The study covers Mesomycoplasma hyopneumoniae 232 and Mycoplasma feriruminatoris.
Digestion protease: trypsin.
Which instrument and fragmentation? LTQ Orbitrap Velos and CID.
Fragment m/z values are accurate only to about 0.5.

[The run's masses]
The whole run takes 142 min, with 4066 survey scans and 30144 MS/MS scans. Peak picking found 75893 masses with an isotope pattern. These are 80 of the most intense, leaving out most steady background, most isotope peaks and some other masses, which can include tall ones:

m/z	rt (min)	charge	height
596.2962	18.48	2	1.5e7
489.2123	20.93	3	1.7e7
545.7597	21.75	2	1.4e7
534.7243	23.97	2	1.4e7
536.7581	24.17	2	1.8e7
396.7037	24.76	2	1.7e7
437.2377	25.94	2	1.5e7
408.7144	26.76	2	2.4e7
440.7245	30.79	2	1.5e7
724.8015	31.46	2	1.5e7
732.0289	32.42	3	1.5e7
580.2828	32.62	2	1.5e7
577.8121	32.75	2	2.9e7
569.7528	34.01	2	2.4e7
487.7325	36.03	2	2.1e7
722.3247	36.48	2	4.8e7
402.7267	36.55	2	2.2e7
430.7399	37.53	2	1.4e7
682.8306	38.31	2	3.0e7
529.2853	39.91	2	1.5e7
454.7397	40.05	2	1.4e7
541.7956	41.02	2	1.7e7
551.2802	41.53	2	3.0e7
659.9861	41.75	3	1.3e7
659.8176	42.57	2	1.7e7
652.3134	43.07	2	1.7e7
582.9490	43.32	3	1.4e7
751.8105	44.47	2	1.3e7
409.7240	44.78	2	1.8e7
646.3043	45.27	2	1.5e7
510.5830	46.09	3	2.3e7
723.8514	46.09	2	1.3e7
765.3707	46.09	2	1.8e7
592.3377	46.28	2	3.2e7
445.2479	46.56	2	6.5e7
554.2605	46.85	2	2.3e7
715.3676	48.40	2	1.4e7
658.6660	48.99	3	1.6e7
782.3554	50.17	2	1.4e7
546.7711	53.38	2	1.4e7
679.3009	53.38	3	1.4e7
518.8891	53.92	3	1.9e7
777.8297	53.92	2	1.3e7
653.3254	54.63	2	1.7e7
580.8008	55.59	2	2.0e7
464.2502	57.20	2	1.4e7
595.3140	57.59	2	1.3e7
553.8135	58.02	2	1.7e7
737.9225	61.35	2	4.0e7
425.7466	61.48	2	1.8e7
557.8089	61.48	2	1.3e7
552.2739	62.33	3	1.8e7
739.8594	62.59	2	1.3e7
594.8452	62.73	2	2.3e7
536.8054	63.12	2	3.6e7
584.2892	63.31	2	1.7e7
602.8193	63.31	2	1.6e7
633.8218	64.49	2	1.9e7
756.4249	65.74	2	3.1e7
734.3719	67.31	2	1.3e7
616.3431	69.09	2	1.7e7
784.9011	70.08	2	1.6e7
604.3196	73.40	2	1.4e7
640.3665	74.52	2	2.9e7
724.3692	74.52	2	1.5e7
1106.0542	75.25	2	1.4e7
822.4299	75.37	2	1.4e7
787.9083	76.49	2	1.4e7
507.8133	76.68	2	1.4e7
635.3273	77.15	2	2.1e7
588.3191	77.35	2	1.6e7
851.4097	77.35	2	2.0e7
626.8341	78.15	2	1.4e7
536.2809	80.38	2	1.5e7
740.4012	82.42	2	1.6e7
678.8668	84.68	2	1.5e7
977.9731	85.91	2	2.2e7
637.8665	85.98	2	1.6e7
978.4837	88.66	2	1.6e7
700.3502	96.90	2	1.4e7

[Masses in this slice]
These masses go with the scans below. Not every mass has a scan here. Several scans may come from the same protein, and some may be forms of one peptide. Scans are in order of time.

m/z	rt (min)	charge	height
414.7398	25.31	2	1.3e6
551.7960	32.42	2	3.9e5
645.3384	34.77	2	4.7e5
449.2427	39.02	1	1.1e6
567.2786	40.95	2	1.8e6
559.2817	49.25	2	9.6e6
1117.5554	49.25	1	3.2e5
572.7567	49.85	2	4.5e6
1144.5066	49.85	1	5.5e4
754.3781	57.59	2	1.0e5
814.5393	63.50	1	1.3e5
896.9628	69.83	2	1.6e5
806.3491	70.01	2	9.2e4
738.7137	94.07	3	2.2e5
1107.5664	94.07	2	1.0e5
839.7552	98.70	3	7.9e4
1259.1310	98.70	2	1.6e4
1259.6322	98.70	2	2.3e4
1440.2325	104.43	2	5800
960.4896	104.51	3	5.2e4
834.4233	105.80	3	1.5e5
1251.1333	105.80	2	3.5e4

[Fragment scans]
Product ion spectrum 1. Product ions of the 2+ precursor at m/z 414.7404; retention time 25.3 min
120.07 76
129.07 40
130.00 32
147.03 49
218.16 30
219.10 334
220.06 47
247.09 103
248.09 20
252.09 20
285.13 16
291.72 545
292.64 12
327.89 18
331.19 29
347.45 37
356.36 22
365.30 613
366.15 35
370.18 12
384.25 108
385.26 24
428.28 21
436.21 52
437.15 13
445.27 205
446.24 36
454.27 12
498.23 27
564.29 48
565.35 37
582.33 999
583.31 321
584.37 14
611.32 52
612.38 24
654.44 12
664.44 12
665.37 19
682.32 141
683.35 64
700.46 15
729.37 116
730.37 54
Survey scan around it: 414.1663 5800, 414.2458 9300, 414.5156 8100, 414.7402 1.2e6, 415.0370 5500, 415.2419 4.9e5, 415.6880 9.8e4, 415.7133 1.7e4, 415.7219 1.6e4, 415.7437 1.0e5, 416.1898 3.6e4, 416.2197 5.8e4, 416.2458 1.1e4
Assigned peaks: 147.03 [y1 +K] | 218.16 [y2 +A] | 331.19 [y3 +L] | 445.27 [y4 +N] | 582.33 [y5 +H] | 291.72 [y5^2] | 729.37 [y6 +F] | 365.30 [y6^2] | 247.09 [b2 +VF] | 384.25 [b3 +H] | 498.23 [b4 +N] | 611.32 [b5 +L] | 682.32 [b6 +A] | 129.07 [y1-18] | 428.28 [y4-17] | 564.29 [y5-18] | 219.10 [a2] | 120.07 [imm F] | 385.26 [b3 13C] | 446.24 [y4 13C] | 583.31 [y5 13C] | 612.38 [b5 13C] | 683.35 [b6 13C] | 730.37 [y6 13C]
Sequences that fit:
* VFHNLAK | 99%

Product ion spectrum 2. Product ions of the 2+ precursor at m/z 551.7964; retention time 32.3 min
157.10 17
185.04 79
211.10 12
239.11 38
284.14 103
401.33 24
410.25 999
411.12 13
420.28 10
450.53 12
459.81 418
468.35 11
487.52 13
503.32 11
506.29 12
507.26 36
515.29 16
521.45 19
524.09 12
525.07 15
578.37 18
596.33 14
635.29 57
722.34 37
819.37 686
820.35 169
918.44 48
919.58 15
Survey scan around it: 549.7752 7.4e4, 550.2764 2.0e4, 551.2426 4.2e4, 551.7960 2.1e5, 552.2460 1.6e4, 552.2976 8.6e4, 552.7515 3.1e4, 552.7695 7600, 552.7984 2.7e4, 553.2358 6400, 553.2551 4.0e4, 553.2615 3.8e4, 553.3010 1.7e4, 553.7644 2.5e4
Assigned peaks: 635.29 [y7] | 722.34 [y8 +S] | 819.37 [y9 +P] | 410.25 [y9^2] | 918.44 [y10 +V] | 459.81 [y10^2] | 185.04 [b2 +AI] | 284.14 [b3 +V] | 596.33 [b7] | 401.33 [y9-18^2] | 820.35 [y9 13C] | 919.58 [y10 13C]
Sequences that fit:
* AIVPSGASTGSR | 99%

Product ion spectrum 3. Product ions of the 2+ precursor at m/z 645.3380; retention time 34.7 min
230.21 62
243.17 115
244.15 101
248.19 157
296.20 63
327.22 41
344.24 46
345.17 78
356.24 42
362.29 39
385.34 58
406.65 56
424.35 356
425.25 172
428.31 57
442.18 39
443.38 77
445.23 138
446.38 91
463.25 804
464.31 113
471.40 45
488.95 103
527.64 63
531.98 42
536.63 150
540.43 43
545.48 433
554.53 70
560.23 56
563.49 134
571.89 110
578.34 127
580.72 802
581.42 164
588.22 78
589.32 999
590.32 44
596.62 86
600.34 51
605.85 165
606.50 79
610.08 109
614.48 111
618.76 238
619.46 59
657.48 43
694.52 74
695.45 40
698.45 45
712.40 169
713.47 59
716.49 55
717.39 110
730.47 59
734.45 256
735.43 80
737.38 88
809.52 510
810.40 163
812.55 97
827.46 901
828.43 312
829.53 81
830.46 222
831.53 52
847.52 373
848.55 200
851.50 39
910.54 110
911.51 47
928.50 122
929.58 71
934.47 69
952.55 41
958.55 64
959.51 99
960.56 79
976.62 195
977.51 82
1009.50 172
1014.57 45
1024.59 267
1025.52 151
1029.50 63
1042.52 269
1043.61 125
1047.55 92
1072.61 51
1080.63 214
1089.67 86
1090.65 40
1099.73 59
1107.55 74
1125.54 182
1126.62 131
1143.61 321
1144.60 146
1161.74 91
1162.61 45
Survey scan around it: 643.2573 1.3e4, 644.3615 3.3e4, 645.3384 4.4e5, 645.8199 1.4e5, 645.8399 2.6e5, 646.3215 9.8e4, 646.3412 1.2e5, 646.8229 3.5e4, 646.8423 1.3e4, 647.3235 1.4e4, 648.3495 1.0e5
Assigned peaks: 248.19 [y2 +TK] | 362.29 [y3 +N] | 463.25 [y4 +T] | 578.34 [y5 +D] | 734.45 [y6 +R] | 847.52 [y7 +L] | 424.35 [y7^2] | 976.62 [y8 +E] | 488.95 [y8^2] | 1089.67 [y9 +L] | 545.48 [y9^2] | 580.72 [y10^2 +A] | 443.38 [b4] | 712.40 [b6 +LR] | 827.46 [b7 +D] | 928.50 [b8 +T] | 1042.52 [b9 +N] | 1143.61 [b10 +T] | 230.21 [y2-18] | 344.24 [y3-18] | 345.17 [y3-17] | 445.23 [y4-18] | 560.23 [y5-18] | 716.49 [y6-18] | 717.39 [y6-17] | 830.46 [y7-17] | 958.55 [y8-18] | 959.51 [y8-17] | 1072.61 [y9-17] | 296.20 [b3-18] | 694.52 [b6-18] | 809.52 [b7-18] | 910.54 [b8-18] | 1024.59 [b9-18] | 1125.54 [b10-18] | 1014.57 [a9] | 464.31 [y4 13C] | 713.47 [b6 13C] | 735.43 [y6 13C] | 828.43 [b7 13C] | 831.53 [y7-17 13C] | 848.55 [y7 13C] | 929.58 [b8 13C] | 977.51 [y8 13C] | 1043.61 [b9 13C] | 1090.65 [y9 13C] | 1144.60 [b10 13C]
Sequences that fit:
* EALELRDTNTK | 99%

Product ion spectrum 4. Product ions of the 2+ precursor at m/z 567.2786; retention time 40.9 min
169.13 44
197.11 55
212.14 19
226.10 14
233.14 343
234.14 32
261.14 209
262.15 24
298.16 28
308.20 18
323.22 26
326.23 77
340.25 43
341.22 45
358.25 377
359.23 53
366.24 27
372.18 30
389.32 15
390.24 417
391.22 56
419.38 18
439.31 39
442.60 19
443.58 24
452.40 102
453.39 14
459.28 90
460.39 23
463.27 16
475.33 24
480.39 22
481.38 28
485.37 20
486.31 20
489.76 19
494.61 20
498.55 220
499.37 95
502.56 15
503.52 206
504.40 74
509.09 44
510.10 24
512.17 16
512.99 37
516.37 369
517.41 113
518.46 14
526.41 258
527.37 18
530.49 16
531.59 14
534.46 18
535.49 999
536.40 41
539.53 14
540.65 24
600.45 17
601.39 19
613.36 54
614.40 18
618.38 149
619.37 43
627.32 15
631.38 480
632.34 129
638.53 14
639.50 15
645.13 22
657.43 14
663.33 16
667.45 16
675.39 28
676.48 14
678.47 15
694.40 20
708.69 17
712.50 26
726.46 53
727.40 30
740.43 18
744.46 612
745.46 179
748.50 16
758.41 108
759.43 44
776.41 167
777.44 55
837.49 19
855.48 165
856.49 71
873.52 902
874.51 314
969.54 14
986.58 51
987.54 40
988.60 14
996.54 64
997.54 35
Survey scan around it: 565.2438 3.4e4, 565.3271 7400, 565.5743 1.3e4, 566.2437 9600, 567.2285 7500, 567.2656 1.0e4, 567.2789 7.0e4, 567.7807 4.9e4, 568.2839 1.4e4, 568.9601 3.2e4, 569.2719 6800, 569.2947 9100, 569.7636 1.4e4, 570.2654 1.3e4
Assigned peaks: 358.25 [y3 +PNK] | 459.28 [y4 +T] | 516.37 [y5 +G] | 631.38 [y6 +D] | 744.46 [y7 +L] | 873.52 [y8 +E] | 986.58 [y9 +I] | 390.24 [b3 +M[Oxidation]IE] | 503.52 [b4 +L] | 618.38 [b5 +D] | 675.39 [b6 +G] | 776.41 [b7 +T] | 987.54 [b9 +PN] | 340.25 [y3-18] | 341.22 [y3-17] | 613.36 [y6-18] | 726.46 [y7-18] | 372.18 [b3-18] | 758.41 [b7-18] | 233.14 [a2] | 475.33 [a4] | 261.14 [y2 or b2] | 855.48 [b8-18 or y8-18] | 359.23 [y3 13C] | 391.22 [b3 13C] | 460.39 [y4 13C] | 504.40 [b4 13C] | 517.41 [y5 13C] | 614.40 [y6-18 13C] | 619.37 [b5 13C] | 632.34 [y6 13C] | 676.48 [b6 13C] | 745.46 [y7 13C] | 759.43 [b7-18 13C] | 777.44 [b7 13C] | 874.51 [y8 13C] | 988.60 [b9 13C]
Sequences that fit:
* M[Oxidation]IELDGTPNK | 99%

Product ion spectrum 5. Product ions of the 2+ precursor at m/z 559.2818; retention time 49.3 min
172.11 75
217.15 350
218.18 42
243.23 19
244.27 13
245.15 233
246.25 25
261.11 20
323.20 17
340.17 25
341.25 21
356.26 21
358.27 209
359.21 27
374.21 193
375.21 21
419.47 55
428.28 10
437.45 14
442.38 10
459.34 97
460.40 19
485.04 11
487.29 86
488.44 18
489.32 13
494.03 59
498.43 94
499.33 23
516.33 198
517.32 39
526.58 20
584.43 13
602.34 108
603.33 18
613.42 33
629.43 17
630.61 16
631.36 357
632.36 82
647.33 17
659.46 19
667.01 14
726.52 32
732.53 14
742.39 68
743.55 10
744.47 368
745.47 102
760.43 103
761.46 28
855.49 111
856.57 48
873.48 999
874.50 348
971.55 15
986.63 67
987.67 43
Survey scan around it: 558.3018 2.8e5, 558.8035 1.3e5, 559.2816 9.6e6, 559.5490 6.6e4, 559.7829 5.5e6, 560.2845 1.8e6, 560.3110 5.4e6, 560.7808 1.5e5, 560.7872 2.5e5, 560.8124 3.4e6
Relative to scan 4, the neutral mass is about 15.99 Da lighter. The peaks in common include scan 4's y3, y4, y5, y6, y7, y8 and y9. Shifted by that mass: that scan's b3 to 374.21, b4 to 487.29, b5 to 602.34, b7 to 760.43, b9 to 971.55.
Assigned peaks: 261.11 [y2 +NK] | 358.27 [y3 +P] | 459.34 [y4 +T] | 516.33 [y5 +G] | 631.36 [y6 +D] | 744.47 [y7 +L] | 873.48 [y8 +E] | 986.63 [y9 +I] | 494.03 [y9^2] | 245.15 [b2 +MI] | 374.21 [b3 +E] | 487.29 [b4 +L] | 602.34 [b5 +D] | 760.43 [b7 +GT] | 971.55 [b9 +PN] | 340.17 [y3-18] | 613.42 [y6-18] | 726.52 [y7-18] | 855.49 [y8-18] | 356.26 [b3-18] | 742.39 [b7-18] | 217.15 [a2] | 359.21 [y3 13C] | 375.21 [b3 13C] | 460.40 [y4 13C] | 488.44 [b4 13C] | 517.32 [y5 13C] | 603.33 [b5 13C] | 632.36 [y6 13C] | 743.55 [b7-18 13C] | 745.47 [y7 13C] | 761.46 [b7 13C] | 856.57 [y8-18 13C] | 874.50 [y8 13C] | 987.67 [y9 13C]
Sequences that fit:
* MIELDGTPNK | 99%

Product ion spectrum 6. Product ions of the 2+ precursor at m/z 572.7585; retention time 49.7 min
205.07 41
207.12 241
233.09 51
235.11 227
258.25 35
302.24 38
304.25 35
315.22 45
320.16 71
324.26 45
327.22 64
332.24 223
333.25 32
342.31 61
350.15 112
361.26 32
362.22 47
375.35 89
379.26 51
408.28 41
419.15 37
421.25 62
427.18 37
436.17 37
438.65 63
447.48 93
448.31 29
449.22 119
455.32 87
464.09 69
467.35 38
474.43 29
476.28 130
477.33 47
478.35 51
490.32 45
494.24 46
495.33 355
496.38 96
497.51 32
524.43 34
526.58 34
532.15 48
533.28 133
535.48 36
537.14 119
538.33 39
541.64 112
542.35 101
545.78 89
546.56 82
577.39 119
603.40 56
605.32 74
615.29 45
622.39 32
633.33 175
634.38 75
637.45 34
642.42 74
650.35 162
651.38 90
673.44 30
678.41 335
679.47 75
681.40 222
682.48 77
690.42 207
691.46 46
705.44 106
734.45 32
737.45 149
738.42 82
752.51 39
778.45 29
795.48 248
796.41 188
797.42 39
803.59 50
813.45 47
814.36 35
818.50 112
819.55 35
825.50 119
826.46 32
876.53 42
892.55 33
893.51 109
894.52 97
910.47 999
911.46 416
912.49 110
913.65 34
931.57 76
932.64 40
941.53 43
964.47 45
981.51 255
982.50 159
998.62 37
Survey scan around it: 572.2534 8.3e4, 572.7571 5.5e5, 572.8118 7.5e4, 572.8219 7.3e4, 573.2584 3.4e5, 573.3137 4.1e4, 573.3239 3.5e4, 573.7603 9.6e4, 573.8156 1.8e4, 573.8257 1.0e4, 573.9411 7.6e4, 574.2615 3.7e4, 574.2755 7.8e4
Assigned peaks: 332.24 [y3 +GQK] | 495.33 [y4 +Y] | 681.40 [y5 +W] | 795.48 [y6 +N] | 910.47 [y7 +D] | 981.51 [y8 +A] | 235.11 [b2 +YA] | 350.15 [b3 +D] | 650.35 [b5 +NW] | 813.45 [b6 +Y] | 258.25 [y2-17] | 315.22 [y3-17] | 778.45 [y6-17] | 892.55 [y7-18] | 964.47 [y8-17] | 633.33 [b5-17] | 207.12 [a2] | 496.38 [y4 13C] | 634.38 [b5-17 13C] | 651.38 [b5 13C] | 682.48 [y5 13C] | 911.46 [y7 13C] | 982.50 [y8 13C]
Sequences that fit:
* YADNWYGQK | 99%

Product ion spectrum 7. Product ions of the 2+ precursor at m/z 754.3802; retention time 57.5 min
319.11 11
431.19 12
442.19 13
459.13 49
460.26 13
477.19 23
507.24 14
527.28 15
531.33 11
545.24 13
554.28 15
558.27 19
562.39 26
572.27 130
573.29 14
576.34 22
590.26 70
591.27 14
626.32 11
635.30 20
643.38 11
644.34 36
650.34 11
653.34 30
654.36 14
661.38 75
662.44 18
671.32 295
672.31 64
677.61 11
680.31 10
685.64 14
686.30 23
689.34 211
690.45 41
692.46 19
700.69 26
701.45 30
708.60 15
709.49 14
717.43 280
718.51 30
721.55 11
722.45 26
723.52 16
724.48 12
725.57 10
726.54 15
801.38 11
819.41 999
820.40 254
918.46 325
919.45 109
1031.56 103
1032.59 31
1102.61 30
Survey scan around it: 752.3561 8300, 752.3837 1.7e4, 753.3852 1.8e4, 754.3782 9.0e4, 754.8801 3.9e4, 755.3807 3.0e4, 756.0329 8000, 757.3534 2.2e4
Relative to scan 2, this peptide measures about 405.17 Da heavier. Shared peaks include that scan's y8, y9 and y10. Moved by the same mass: scan 2's b2 to 590.26 (b7 here), b3 to 689.34 (b8 here).
Assigned peaks: 722.45 [y8] | 819.41 [y9 +P] | 918.46 [y10 +V] | 1031.56 [y11 +I] | 1102.61 [y12 +A] | 477.19 [b6] | 590.26 [b7 +I] | 689.34 [b8 +V] | 459.13 [b6-18] | 572.27 [b7-18] | 671.32 [b8-18] | 562.39 [a7] | 661.38 [a8] | 460.26 [b6-18 13C] | 573.29 [b7-18 13C] | 591.27 [b7 13C] | 672.31 [b8-18 13C] | 690.45 [b8 13C] | 723.52 [y8 13C] | 820.40 [y9 13C] | 919.45 [y10 13C] | 1032.59 [y11 13C]
Sequences that fit:
* GGFGSAIVPSGASTGSR | 99%

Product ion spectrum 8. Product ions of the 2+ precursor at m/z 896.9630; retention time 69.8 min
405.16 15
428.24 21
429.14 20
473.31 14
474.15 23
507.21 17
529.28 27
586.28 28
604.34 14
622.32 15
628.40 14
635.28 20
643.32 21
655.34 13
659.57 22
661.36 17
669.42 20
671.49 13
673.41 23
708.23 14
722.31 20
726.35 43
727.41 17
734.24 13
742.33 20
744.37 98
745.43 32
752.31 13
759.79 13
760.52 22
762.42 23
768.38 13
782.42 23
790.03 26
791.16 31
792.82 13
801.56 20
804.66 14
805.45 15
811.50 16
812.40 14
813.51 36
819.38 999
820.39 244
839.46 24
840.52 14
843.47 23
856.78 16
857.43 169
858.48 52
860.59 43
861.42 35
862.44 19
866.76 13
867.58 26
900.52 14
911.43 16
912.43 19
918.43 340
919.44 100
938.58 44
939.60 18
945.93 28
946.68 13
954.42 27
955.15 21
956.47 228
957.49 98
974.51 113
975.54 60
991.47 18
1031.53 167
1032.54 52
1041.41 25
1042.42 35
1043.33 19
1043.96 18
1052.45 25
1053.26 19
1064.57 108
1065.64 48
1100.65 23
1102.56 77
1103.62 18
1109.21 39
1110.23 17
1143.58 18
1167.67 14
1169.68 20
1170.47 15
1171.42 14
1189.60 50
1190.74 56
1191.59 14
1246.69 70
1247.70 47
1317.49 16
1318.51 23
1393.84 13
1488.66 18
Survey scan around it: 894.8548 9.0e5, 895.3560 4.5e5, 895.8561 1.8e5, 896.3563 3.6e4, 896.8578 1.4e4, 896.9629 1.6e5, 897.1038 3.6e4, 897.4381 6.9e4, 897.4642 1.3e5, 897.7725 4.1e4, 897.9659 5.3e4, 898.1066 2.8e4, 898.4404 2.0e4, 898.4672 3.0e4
Against scan 7, the neutral mass is about 285.17 Da heavier. Recurring here: scan 7's y8, y9, y10, y11 and y12. Moved by the same mass: scan 7's b6 to 762.42 (b9 here), b8 to 974.51 (b11 here).
Assigned peaks: 635.28 [y7] | 722.31 [y8 +S] | 819.38 [y9 +P] | 918.43 [y10 +V] | 1031.53 [y11 +I] | 1102.56 [y12 +A] | 1189.60 [y13 +S] | 1246.69 [y14 +G] | 790.03 [y18^2] | 762.42 [b9] | 974.51 [b11 +IV] | 529.28 [b6-18] | 586.28 [b7-18] | 673.41 [b8-18] | 744.37 [b9-18] | 857.43 [b10-18] | 956.47 [b11-18] | 745.43 [b9-18 13C] | 820.39 [y9 13C] | 858.48 [b10-18 13C] | 919.44 [y10 13C] | 957.49 [b11-18 13C] | 975.54 [b11 13C] | 1032.54 [y11 13C] | 1103.62 [y12 13C] | 1247.70 [y14 13C]
Sequences that fit:
* TLAGGFGSAIVPSGASTGSR | 99%

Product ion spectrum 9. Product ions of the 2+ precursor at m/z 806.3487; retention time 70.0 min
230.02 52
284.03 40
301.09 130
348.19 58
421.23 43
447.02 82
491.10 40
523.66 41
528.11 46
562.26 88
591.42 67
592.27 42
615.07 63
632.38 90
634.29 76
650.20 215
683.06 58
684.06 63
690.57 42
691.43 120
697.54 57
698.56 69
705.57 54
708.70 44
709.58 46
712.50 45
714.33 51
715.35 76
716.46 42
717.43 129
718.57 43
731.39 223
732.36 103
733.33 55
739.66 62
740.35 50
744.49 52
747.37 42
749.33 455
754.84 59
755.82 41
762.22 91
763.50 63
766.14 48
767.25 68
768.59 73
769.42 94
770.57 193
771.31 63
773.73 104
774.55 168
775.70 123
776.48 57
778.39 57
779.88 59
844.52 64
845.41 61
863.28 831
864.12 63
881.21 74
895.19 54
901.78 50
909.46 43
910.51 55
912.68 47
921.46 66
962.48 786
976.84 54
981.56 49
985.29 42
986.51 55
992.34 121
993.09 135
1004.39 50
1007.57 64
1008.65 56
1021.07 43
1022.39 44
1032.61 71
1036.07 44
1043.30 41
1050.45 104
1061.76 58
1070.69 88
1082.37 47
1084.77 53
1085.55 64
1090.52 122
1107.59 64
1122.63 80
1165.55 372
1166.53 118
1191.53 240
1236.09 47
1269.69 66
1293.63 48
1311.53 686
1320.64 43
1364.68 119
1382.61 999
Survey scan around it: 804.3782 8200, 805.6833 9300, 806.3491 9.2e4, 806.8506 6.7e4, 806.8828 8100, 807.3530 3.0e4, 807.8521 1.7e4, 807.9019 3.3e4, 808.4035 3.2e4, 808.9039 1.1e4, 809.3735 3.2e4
Assigned peaks: 230.02 [y2 +PN] | 301.09 [y3 +A] | 562.26 [y6 +GGF] | 691.43 [y7 +E] | 863.28 [y9 +GD] | 962.48 [y10 +V] | 1090.52 [y11 +Q] | 1191.53 [y12 +T] | 1320.64 [y13 +E] | 421.23 [b4] | 650.20 [b6 +TQ] | 749.33 [b7 +V] | 921.46 [b9 +GD] | 1050.45 [b10 +E] | 1107.59 [b11 +G] | 1311.53 [b13 +GF] | 1382.61 [b14 +A] | 632.38 [b6-18] | 731.39 [b7-18] | 1293.63 [b13-18] | 1364.68 [b14-18] | 778.39 [a8] | 1022.39 [a10] | 864.12 [y9 13C]
Sequences that fit:
* SGFETQVGDEGGFAPN | 99%

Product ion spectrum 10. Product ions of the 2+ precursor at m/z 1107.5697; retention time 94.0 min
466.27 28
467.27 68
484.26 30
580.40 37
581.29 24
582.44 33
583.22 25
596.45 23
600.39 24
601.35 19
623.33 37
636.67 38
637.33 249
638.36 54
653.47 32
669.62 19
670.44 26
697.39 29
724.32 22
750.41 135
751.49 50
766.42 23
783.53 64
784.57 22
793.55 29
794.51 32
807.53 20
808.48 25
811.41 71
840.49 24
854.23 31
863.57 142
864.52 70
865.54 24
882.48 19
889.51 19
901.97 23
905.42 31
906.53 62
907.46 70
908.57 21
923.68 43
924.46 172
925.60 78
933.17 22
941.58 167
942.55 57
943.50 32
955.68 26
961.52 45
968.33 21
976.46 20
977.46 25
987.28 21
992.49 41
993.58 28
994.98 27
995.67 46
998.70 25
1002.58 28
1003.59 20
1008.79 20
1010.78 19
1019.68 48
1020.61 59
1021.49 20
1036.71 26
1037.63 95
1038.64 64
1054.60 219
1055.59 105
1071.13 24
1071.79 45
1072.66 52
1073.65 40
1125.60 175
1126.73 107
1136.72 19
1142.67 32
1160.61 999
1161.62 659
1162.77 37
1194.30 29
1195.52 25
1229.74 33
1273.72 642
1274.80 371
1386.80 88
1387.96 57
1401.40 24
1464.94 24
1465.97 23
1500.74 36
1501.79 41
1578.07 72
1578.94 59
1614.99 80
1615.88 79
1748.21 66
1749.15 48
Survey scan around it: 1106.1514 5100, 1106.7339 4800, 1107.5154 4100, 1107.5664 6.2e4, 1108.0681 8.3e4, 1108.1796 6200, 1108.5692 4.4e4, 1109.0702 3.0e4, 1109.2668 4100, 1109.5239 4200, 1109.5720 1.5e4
Assigned peaks: 467.27 [y3 +C[Carbamidomethyl]C[Carbamidomethyl]K] | 580.40 [y4 +L] | 637.33 [y5 +G] | 750.41 [y6 +I] | 863.57 [y7 +I] | 992.49 [y8 +E] | 1160.61 [y10 +AP] | 1273.72 [y11 +I] | 1386.80 [y12 +I] | 600.39 [b6] | 941.58 [b9 +NNI] | 1054.60 [b10 +I] | 1125.60 [b11 +A] | 1464.94 [b14 +PEI] | 1072.66 [y9-17] | 1142.67 [y10-18] | 484.26 [b5-17] | 582.44 [b6-18] | 697.39 [b7-17] | 811.41 [b8-17] | 924.46 [b9-17] | 1037.63 [b10-17] | 638.36 [y5 13C] | 751.49 [y6 13C] | 864.52 [y7 13C] | 925.60 [b9-17 13C] | 942.55 [b9 13C] | 993.58 [y8 13C] | 1038.64 [b10-17 13C] | 1055.59 [b10 13C] | 1073.65 [y9-17 13C] | 1126.73 [b11 13C] | 1161.62 [y10 13C] | 1274.80 [y11 13C] | 1387.96 [y12 13C] | 1465.97 [b14 13C]
Sequences that fit:
* TAVDNVNNIIAPEIIGLC[Carbamidomethyl]C[Carbamidomethyl]K | 99%

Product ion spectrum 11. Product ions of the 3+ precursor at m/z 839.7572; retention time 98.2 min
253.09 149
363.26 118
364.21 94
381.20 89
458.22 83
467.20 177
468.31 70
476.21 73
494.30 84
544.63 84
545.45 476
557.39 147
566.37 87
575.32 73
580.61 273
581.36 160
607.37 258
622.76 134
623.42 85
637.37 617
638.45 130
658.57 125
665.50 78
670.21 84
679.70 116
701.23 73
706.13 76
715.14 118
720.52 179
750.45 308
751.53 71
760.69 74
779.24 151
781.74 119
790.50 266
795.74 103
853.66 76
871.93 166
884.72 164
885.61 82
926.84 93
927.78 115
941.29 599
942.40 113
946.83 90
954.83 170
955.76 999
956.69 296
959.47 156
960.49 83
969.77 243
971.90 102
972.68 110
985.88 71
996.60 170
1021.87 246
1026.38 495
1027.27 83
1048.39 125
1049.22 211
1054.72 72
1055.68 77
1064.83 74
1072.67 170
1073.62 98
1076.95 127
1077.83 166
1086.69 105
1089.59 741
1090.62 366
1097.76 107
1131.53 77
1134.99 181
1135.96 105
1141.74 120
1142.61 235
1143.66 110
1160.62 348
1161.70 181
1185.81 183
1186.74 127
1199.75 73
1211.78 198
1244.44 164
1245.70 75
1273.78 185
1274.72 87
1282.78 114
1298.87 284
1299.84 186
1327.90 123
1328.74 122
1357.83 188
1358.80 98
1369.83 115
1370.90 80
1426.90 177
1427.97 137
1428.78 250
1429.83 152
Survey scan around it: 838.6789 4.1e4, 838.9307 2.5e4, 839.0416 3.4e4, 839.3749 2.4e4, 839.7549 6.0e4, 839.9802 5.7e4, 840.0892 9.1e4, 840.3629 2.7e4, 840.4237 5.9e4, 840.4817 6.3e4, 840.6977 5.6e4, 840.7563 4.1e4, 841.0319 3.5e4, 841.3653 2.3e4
Compared with scan 10, this peptide measures about 303.12 Da heavier. The peaks in common include scan 10's y3, y5, y6, y10 and y11. Moved by the same mass: that scan's b10 to 1357.83 (b13 here), b11 to 1428.78 (b14 here).
Assigned peaks: 467.20 [y3 +C[Carbamidomethyl]C[Carbamidomethyl]K] | 637.37 [y5 +GL] | 750.45 [y6 +I] | 1089.59 [y9 +PEI] | 545.45 [y9^2] | 1160.62 [y10 +A] | 1273.78 [y11 +I] | 1021.87 [y18^2] | 476.21 [b5] | 575.32 [b6 +V] | 1131.53 [b11] | 566.37 [b11^2] | 1357.83 [b13 +II] | 679.70 [b13^2] | 1428.78 [b14 +A] | 715.14 [b14^2] | 884.72 [b17^2 +PEI] | 941.29 [b18^2 +I] | 969.77 [b19^2 +G] | 1026.38 [b20^2 +L] | 1142.61 [y10-18] | 1369.83 [y12-17] | 706.13 [b14-18^2] | 557.39 [b6-18 or b11-18^2] | 468.31 [y3 13C] | 638.45 [y5 13C] | 751.53 [y6 13C] | 1090.62 [y9 13C] | 1161.70 [y10 13C] | 1274.72 [y11 13C] | 1358.80 [b13 13C] | 1370.90 [y12-17 13C] | 1429.83 [b14 13C]
Sequences that fit:
* GVM[Oxidation]TAVDNVNNIIAPEIIGLC[Carbamidomethyl]C[Carbamidomethyl]K | 90%

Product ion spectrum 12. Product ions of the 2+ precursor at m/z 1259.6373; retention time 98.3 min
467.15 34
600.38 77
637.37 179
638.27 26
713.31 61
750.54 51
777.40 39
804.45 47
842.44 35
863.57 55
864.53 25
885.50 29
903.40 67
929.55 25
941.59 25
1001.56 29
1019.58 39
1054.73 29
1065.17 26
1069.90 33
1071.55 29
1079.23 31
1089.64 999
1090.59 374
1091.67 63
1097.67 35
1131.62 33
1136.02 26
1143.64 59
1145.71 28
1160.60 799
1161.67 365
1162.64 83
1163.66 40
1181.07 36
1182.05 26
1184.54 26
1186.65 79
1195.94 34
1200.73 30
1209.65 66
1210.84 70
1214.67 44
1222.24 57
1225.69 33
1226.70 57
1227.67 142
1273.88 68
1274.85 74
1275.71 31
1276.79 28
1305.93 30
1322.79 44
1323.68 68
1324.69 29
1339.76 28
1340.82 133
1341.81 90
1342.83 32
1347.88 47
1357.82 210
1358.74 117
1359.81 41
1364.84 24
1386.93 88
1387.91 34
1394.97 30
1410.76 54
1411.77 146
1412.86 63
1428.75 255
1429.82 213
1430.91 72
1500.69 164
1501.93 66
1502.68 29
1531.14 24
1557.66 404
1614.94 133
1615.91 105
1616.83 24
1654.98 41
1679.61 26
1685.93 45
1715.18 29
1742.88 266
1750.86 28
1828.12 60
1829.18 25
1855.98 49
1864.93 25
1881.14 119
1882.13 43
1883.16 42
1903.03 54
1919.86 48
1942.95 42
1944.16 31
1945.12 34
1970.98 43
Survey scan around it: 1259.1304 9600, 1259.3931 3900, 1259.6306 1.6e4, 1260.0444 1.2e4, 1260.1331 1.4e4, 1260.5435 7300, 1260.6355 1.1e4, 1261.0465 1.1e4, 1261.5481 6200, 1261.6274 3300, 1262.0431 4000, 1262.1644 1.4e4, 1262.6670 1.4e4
Assigned peaks: 467.15 [y3 +C[Carbamidomethyl]C[Carbamidomethyl]K] | 637.37 [y5 +GL] | 750.54 [y6 +I] | 863.57 [y7 +I] | 1089.64 [y9 +PE] | 1160.60 [y10 +A] | 1273.88 [y11 +I] | 1386.93 [y12 +I] | 1500.69 [y13 +N] | 1614.94 [y14 +N] | 1828.12 [y16 +NV] | 1942.95 [y17 +D] | 804.45 [b8] | 903.40 [b9 +V] | 1131.62 [b11 +NN] | 1357.82 [b13 +II] | 1428.75 [b14 +A] | 1654.98 [b16 +PE] | 1881.14 [b18 +II] | 1071.55 [y9-18] | 1143.64 [y10-17] | 885.50 [b9-18] | 1226.70 [b12-18] | 1227.67 [b12-17] | 1339.76 [b13-18] | 1340.82 [b13-17] | 1410.76 [b14-18] | 1411.77 [b14-17] | 1750.86 [b17-17] | 638.27 [y5 13C] | 864.53 [y7 13C] | 1090.59 [y9 13C] | 1161.67 [y10 13C] | 1341.81 [b13-17 13C] | 1358.74 [b13 13C] | 1387.91 [y12 13C] | 1412.86 [b14-17 13C] | 1429.82 [b14 13C] | 1615.91 [y14 13C] | 1829.18 [y16 13C] | 1882.13 [b18 13C]
Sequences that fit:
* GVM[Oxidation]TAVDNVNNIIAPEIIGLC[Carbamidomethyl]C[Carbamidomethyl]K as its M+1 isotope | 99%

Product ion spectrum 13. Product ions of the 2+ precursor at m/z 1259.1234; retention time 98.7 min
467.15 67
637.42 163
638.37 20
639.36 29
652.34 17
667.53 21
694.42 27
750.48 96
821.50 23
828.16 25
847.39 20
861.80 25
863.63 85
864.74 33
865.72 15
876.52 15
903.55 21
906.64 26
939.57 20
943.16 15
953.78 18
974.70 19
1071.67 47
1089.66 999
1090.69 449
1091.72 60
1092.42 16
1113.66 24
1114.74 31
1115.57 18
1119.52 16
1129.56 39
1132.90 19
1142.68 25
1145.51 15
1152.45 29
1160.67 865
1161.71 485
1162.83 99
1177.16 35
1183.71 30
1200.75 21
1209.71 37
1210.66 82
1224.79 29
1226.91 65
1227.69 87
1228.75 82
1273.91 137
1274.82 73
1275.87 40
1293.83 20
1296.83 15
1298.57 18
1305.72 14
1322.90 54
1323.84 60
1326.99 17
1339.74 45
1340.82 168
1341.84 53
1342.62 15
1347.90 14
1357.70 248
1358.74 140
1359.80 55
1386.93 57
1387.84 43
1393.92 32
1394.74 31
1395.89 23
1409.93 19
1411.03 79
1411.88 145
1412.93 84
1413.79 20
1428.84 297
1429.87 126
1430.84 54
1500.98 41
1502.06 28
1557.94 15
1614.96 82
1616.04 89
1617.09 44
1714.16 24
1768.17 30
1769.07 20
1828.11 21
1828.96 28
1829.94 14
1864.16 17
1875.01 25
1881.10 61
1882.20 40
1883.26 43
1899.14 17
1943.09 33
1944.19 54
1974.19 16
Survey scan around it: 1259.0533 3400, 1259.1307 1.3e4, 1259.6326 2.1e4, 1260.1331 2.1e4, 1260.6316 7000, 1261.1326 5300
Same neutral mass as scan 11, in a different charge state and at about the same time. Shared peaks include scan 11's b13, b14, y3, y5, y6, y9, y10 and y11.
Assigned peaks: 467.15 [y3 +C[Carbamidomethyl]C[Carbamidomethyl]K] | 637.42 [y5 +GL] | 750.48 [y6 +I] | 863.63 [y7 +I] | 1089.66 [y9 +PE] | 1160.67 [y10 +A] | 1273.91 [y11 +I] | 1386.93 [y12 +I] | 1500.98 [y13 +N] | 1614.96 [y14 +N] | 1828.11 [y16 +NV] | 1943.09 [y17 +D] | 903.55 [b9] | 1357.70 [b13] | 1428.84 [b14 +A] | 1881.10 [b18] | 1071.67 [y9-18] | 1142.68 [y10-18] | 1113.66 [b11-18] | 1114.74 [b11-17] | 1227.69 [b12-17] | 1339.74 [b13-18] | 1340.82 [b13-17] | 1411.88 [b14-17] | 638.37 [y5 13C] | 864.74 [y7 13C] | 1090.69 [y9 13C] | 1115.57 [b11-17 13C] | 1161.71 [y10 13C] | 1228.75 [b12-17 13C] | 1274.82 [y11 13C] | 1341.84 [b13-17 13C] | 1358.74 [b13 13C] | 1387.84 [y12 13C] | 1412.93 [b14-17 13C] | 1429.87 [b14 13C] | 1502.06 [y13 13C] | 1616.04 [y14 13C] | 1828.96 [y16 13C] | 1882.20 [b18 13C]
Sequences that fit:
* GVM[Oxidation]TAVDNVNNIIAPEIIGLC[Carbamidomethyl]C[Carbamidomethyl]K | 99%

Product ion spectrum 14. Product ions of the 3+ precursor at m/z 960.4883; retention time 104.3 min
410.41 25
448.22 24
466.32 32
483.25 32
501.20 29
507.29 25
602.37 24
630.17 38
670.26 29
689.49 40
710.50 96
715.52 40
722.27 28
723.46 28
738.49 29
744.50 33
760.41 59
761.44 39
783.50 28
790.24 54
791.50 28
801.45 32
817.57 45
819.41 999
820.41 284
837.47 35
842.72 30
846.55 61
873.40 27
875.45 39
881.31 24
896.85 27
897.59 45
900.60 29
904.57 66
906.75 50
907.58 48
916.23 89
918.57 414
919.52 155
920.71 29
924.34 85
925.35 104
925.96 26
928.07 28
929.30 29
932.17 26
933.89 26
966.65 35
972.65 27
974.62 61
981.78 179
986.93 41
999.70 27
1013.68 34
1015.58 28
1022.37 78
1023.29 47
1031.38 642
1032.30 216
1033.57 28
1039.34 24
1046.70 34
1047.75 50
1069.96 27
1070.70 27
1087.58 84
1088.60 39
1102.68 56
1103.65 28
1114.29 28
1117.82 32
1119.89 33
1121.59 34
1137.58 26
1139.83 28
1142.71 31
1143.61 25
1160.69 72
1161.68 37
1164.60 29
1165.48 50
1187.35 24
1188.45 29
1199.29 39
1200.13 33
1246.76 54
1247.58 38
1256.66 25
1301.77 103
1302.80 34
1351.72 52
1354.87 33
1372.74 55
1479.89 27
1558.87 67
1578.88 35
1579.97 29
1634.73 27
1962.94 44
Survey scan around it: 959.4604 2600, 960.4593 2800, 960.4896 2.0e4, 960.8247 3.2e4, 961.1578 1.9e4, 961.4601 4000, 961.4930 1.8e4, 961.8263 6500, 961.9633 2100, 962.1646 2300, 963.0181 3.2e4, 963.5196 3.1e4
Relative to scan 8, the neutral mass is about 1086.53 Da heavier. The peaks in common include scan 8's y9, y10 and y12.
Assigned peaks: 507.29 [y5] | 819.41 [y9] | 918.57 [y10 +V] | 1102.68 [y12 +AI] | 1578.88 [y18] | 1199.29 [y25^2] | 483.25 [b5] | 710.50 [b7 +QV] | 1087.58 [b10 +DVY] | 1301.77 [b12 +TL] | 1372.74 [b13 +A] | 817.57 [b16^2 +GGF] | 925.35 [b19^2 +GSA] | 981.78 [b20^2 +I] | 1031.38 [b21^2 +V] | 801.45 [y9-18] | 900.60 [y10-18] | 1013.68 [y11-18] | 466.32 [b5-17] | 916.23 [b19-18^2] | 820.41 [y9 13C] | 919.52 [y10 13C] | 1088.60 [b10 13C] | 1103.65 [y12 13C] | 1302.80 [b12 13C] | 1579.97 [y18 13C]
Sequences that fit:
* GNPTIQVDVYTLAGGFGSAIVPSGASTGSR | 99%

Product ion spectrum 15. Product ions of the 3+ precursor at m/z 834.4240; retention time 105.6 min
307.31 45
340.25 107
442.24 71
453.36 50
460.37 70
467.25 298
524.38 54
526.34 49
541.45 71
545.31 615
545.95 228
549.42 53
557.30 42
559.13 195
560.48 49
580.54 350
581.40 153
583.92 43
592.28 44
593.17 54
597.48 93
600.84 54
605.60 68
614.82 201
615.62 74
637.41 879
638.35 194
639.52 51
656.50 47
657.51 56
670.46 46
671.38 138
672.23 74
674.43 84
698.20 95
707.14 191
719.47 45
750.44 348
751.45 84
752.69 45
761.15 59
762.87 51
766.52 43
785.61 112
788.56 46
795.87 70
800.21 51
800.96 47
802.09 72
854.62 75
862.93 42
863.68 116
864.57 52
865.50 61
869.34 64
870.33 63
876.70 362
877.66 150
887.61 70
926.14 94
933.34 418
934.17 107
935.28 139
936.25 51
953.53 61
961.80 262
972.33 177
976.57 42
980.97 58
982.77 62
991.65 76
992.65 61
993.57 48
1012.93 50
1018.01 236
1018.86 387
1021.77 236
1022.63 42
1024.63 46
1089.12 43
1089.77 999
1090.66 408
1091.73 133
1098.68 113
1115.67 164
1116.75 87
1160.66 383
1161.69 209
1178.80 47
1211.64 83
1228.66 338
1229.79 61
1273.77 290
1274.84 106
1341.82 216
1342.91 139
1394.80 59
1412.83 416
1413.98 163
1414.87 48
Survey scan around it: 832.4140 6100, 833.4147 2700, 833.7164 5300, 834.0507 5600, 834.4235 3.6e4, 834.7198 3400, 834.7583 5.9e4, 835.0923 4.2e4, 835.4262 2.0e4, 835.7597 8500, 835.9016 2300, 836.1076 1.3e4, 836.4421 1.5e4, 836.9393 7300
Relative to scan 13, the neutral mass is about 15.98 Da lighter. Recurring here: scan 13's y3, y5, y6, y7, y9, y10 and y11. Shifted by that mass: scan 13's b9 to 887.61, b13 to 1341.82, b14 to 1412.83.
Assigned peaks: 307.31 [y2 +C[Carbamidomethyl]K] | 467.25 [y3 +C[Carbamidomethyl]] | 580.54 [y4 +L] | 637.41 [y5 +G] | 750.44 [y6 +I] | 863.68 [y7 +I] | 1089.77 [y9 +PE] | 545.31 [y9^2] | 1160.66 [y10 +A] | 1273.77 [y11 +I] | 972.33 [y17^2] | 1021.77 [y18^2 +V] | 460.37 [b5] | 674.43 [b7 +VD] | 788.56 [b8 +N] | 887.61 [b9 +V] | 1115.67 [b11 +NN] | 1228.66 [b12 +I] | 614.82 [b12^2] | 1341.82 [b13 +I] | 671.38 [b13^2] | 1412.83 [b14 +A] | 707.14 [b14^2] | 876.70 [b17^2 +PEI] | 933.34 [b18^2 +I] | 961.80 [b19^2 +G] | 1018.01 [b20^2 +L] | 541.45 [b6-18] | 1211.64 [b12-17] | 1394.80 [b14-18] | 698.20 [b14-18^2] | 581.40 [y4 13C] | 638.35 [y5 13C] | 751.45 [y6 13C] | 864.57 [y7 13C] | 1090.66 [y9 13C] | 1116.75 [b11 13C] | 1161.69 [y10 13C] | 1229.79 [b12 13C] | 1274.84 [y11 13C] | 1342.91 [b13 13C] | 1413.98 [b14 13C]
Sequences that fit:
* GVMTAVDNVNNIIAPEIIGLC[Carbamidomethyl]C[Carbamidomethyl]K | 99%

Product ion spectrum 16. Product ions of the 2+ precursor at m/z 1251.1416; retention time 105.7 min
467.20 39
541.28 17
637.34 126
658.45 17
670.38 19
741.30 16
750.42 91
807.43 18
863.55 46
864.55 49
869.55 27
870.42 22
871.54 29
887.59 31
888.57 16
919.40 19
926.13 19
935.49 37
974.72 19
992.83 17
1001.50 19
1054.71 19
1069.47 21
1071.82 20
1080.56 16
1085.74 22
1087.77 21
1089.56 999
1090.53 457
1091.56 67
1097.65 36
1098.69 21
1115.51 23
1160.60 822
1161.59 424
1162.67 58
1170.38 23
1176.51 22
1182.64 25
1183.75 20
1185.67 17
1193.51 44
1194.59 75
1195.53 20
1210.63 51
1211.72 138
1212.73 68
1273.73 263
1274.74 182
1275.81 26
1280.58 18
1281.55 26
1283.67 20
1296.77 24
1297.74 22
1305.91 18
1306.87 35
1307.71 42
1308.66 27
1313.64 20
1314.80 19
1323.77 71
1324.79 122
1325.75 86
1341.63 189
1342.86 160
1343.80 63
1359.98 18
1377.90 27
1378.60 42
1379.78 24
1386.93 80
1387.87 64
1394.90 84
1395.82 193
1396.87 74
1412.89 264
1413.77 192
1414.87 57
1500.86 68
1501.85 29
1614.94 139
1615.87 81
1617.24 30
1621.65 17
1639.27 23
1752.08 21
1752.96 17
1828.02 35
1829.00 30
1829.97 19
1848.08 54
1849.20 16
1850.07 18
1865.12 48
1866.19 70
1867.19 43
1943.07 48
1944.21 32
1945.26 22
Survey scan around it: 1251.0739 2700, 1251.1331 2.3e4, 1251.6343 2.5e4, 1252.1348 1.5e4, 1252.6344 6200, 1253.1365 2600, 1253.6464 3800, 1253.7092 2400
Same neutral mass as scan 15, at another charge and at about the same time. Recurring here: scan 15's b14, y3, y5, y6, y7, y9, y10 and y11.
Assigned peaks: 467.20 [y3 +C[Carbamidomethyl]C[Carbamidomethyl]K] | 637.34 [y5 +GL] | 750.42 [y6 +I] | 863.55 [y7 +I] | 1089.56 [y9 +PE] | 1160.60 [y10 +A] | 1273.73 [y11 +I] | 1386.93 [y12 +I] | 1500.86 [y13 +N] | 1614.94 [y14 +N] | 1828.02 [y16 +NV] | 1943.07 [y17 +D] | 887.59 [b9] | 1001.50 [b10 +N] | 1115.51 [b11 +N] | 1341.63 [b13 +II] | 1412.89 [b14 +A] | 1752.08 [b17 +PEI] | 1865.12 [b18 +I] | 869.55 [b9-18] | 1097.65 [b11-18] | 1210.63 [b12-18] | 1211.72 [b12-17] | 1323.77 [b13-18] | 1324.79 [b13-17] | 1394.90 [b14-18] | 1395.82 [b14-17] | 1848.08 [b18-17] | 888.57 [b9 13C] | 1090.53 [y9 13C] | 1098.69 [b11-18 13C] | 1161.59 [y10 13C] | 1212.73 [b12-17 13C] | 1274.74 [y11 13C] | 1325.75 [b13-17 13C] | 1387.87 [y12 13C] | 1396.87 [b14-17 13C] | 1413.77 [b14 13C] | 1501.85 [y13 13C] | 1615.87 [y14 13C] | 1752.96 [b17 13C] | 1829.00 [y16 13C] | 1849.20 [b18-17 13C] | 1944.21 [y17 13C]
Sequences that fit:
* GVMTAVDNVNNIIAPEIIGLC[Carbamidomethyl]C[Carbamidomethyl]K | 90%

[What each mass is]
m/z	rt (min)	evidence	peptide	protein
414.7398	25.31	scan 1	VFHNLAK	eno
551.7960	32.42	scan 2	AIVPSGASTGSR	eno
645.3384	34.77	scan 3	EALELRDTNTK	eno
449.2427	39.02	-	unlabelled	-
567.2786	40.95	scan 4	M[Oxidation]IELDGTPNK	eno
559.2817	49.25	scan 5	MIELDGTPNK	eno
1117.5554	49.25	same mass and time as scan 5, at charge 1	MIELDGTPNK	eno
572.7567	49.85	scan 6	YADNWYGQK	eno
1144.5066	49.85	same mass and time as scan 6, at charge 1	YADNWYGQK	eno
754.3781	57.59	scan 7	GGFGSAIVPSGASTGSR	eno
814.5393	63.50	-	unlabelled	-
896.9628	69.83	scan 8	TLAGGFGSAIVPSGASTGSR	eno
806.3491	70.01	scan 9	SGFETQVGDEGGFAPN	eno
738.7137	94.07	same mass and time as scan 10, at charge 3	TAVDNVNNIIAPEIIGLC[Carbamidomethyl]C[Carbamidomethyl]K	eno
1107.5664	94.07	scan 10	TAVDNVNNIIAPEIIGLC[Carbamidomethyl]C[Carbamidomethyl]K	eno
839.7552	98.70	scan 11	GVM[Oxidation]TAVDNVNNIIAPEIIGLC[Carbamidomethyl]C[Carbamidomethyl]K	eno
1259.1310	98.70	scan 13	GVM[Oxidation]TAVDNVNNIIAPEIIGLC[Carbamidomethyl]C[Carbamidomethyl]K	eno
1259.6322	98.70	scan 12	GVM[Oxidation]TAVDNVNNIIAPEIIGLC[Carbamidomethyl]C[Carbamidomethyl]K as its M+1 isotope	eno
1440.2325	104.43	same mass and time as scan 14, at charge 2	GNPTIQVDVYTLAGGFGSAIVPSGASTGSR	eno
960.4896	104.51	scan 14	GNPTIQVDVYTLAGGFGSAIVPSGASTGSR	eno
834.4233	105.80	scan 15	GVMTAVDNVNNIIAPEIIGLC[Carbamidomethyl]C[Carbamidomethyl]K	eno
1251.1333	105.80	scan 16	GVMTAVDNVNNIIAPEIIGLC[Carbamidomethyl]C[Carbamidomethyl]K	eno

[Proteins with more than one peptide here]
- Scans 1, 2, 3, 4, 5, 6, 7, 8, 9, 10, 11, 12, 13, 14, 15 and 16: 11 peptides of Enolase (eno, Q601S2, Mesomycoplasma hyopneumoniae). These scans cover residues 17-89, 98-107, 189-195 and 200-215 of its 452 residues.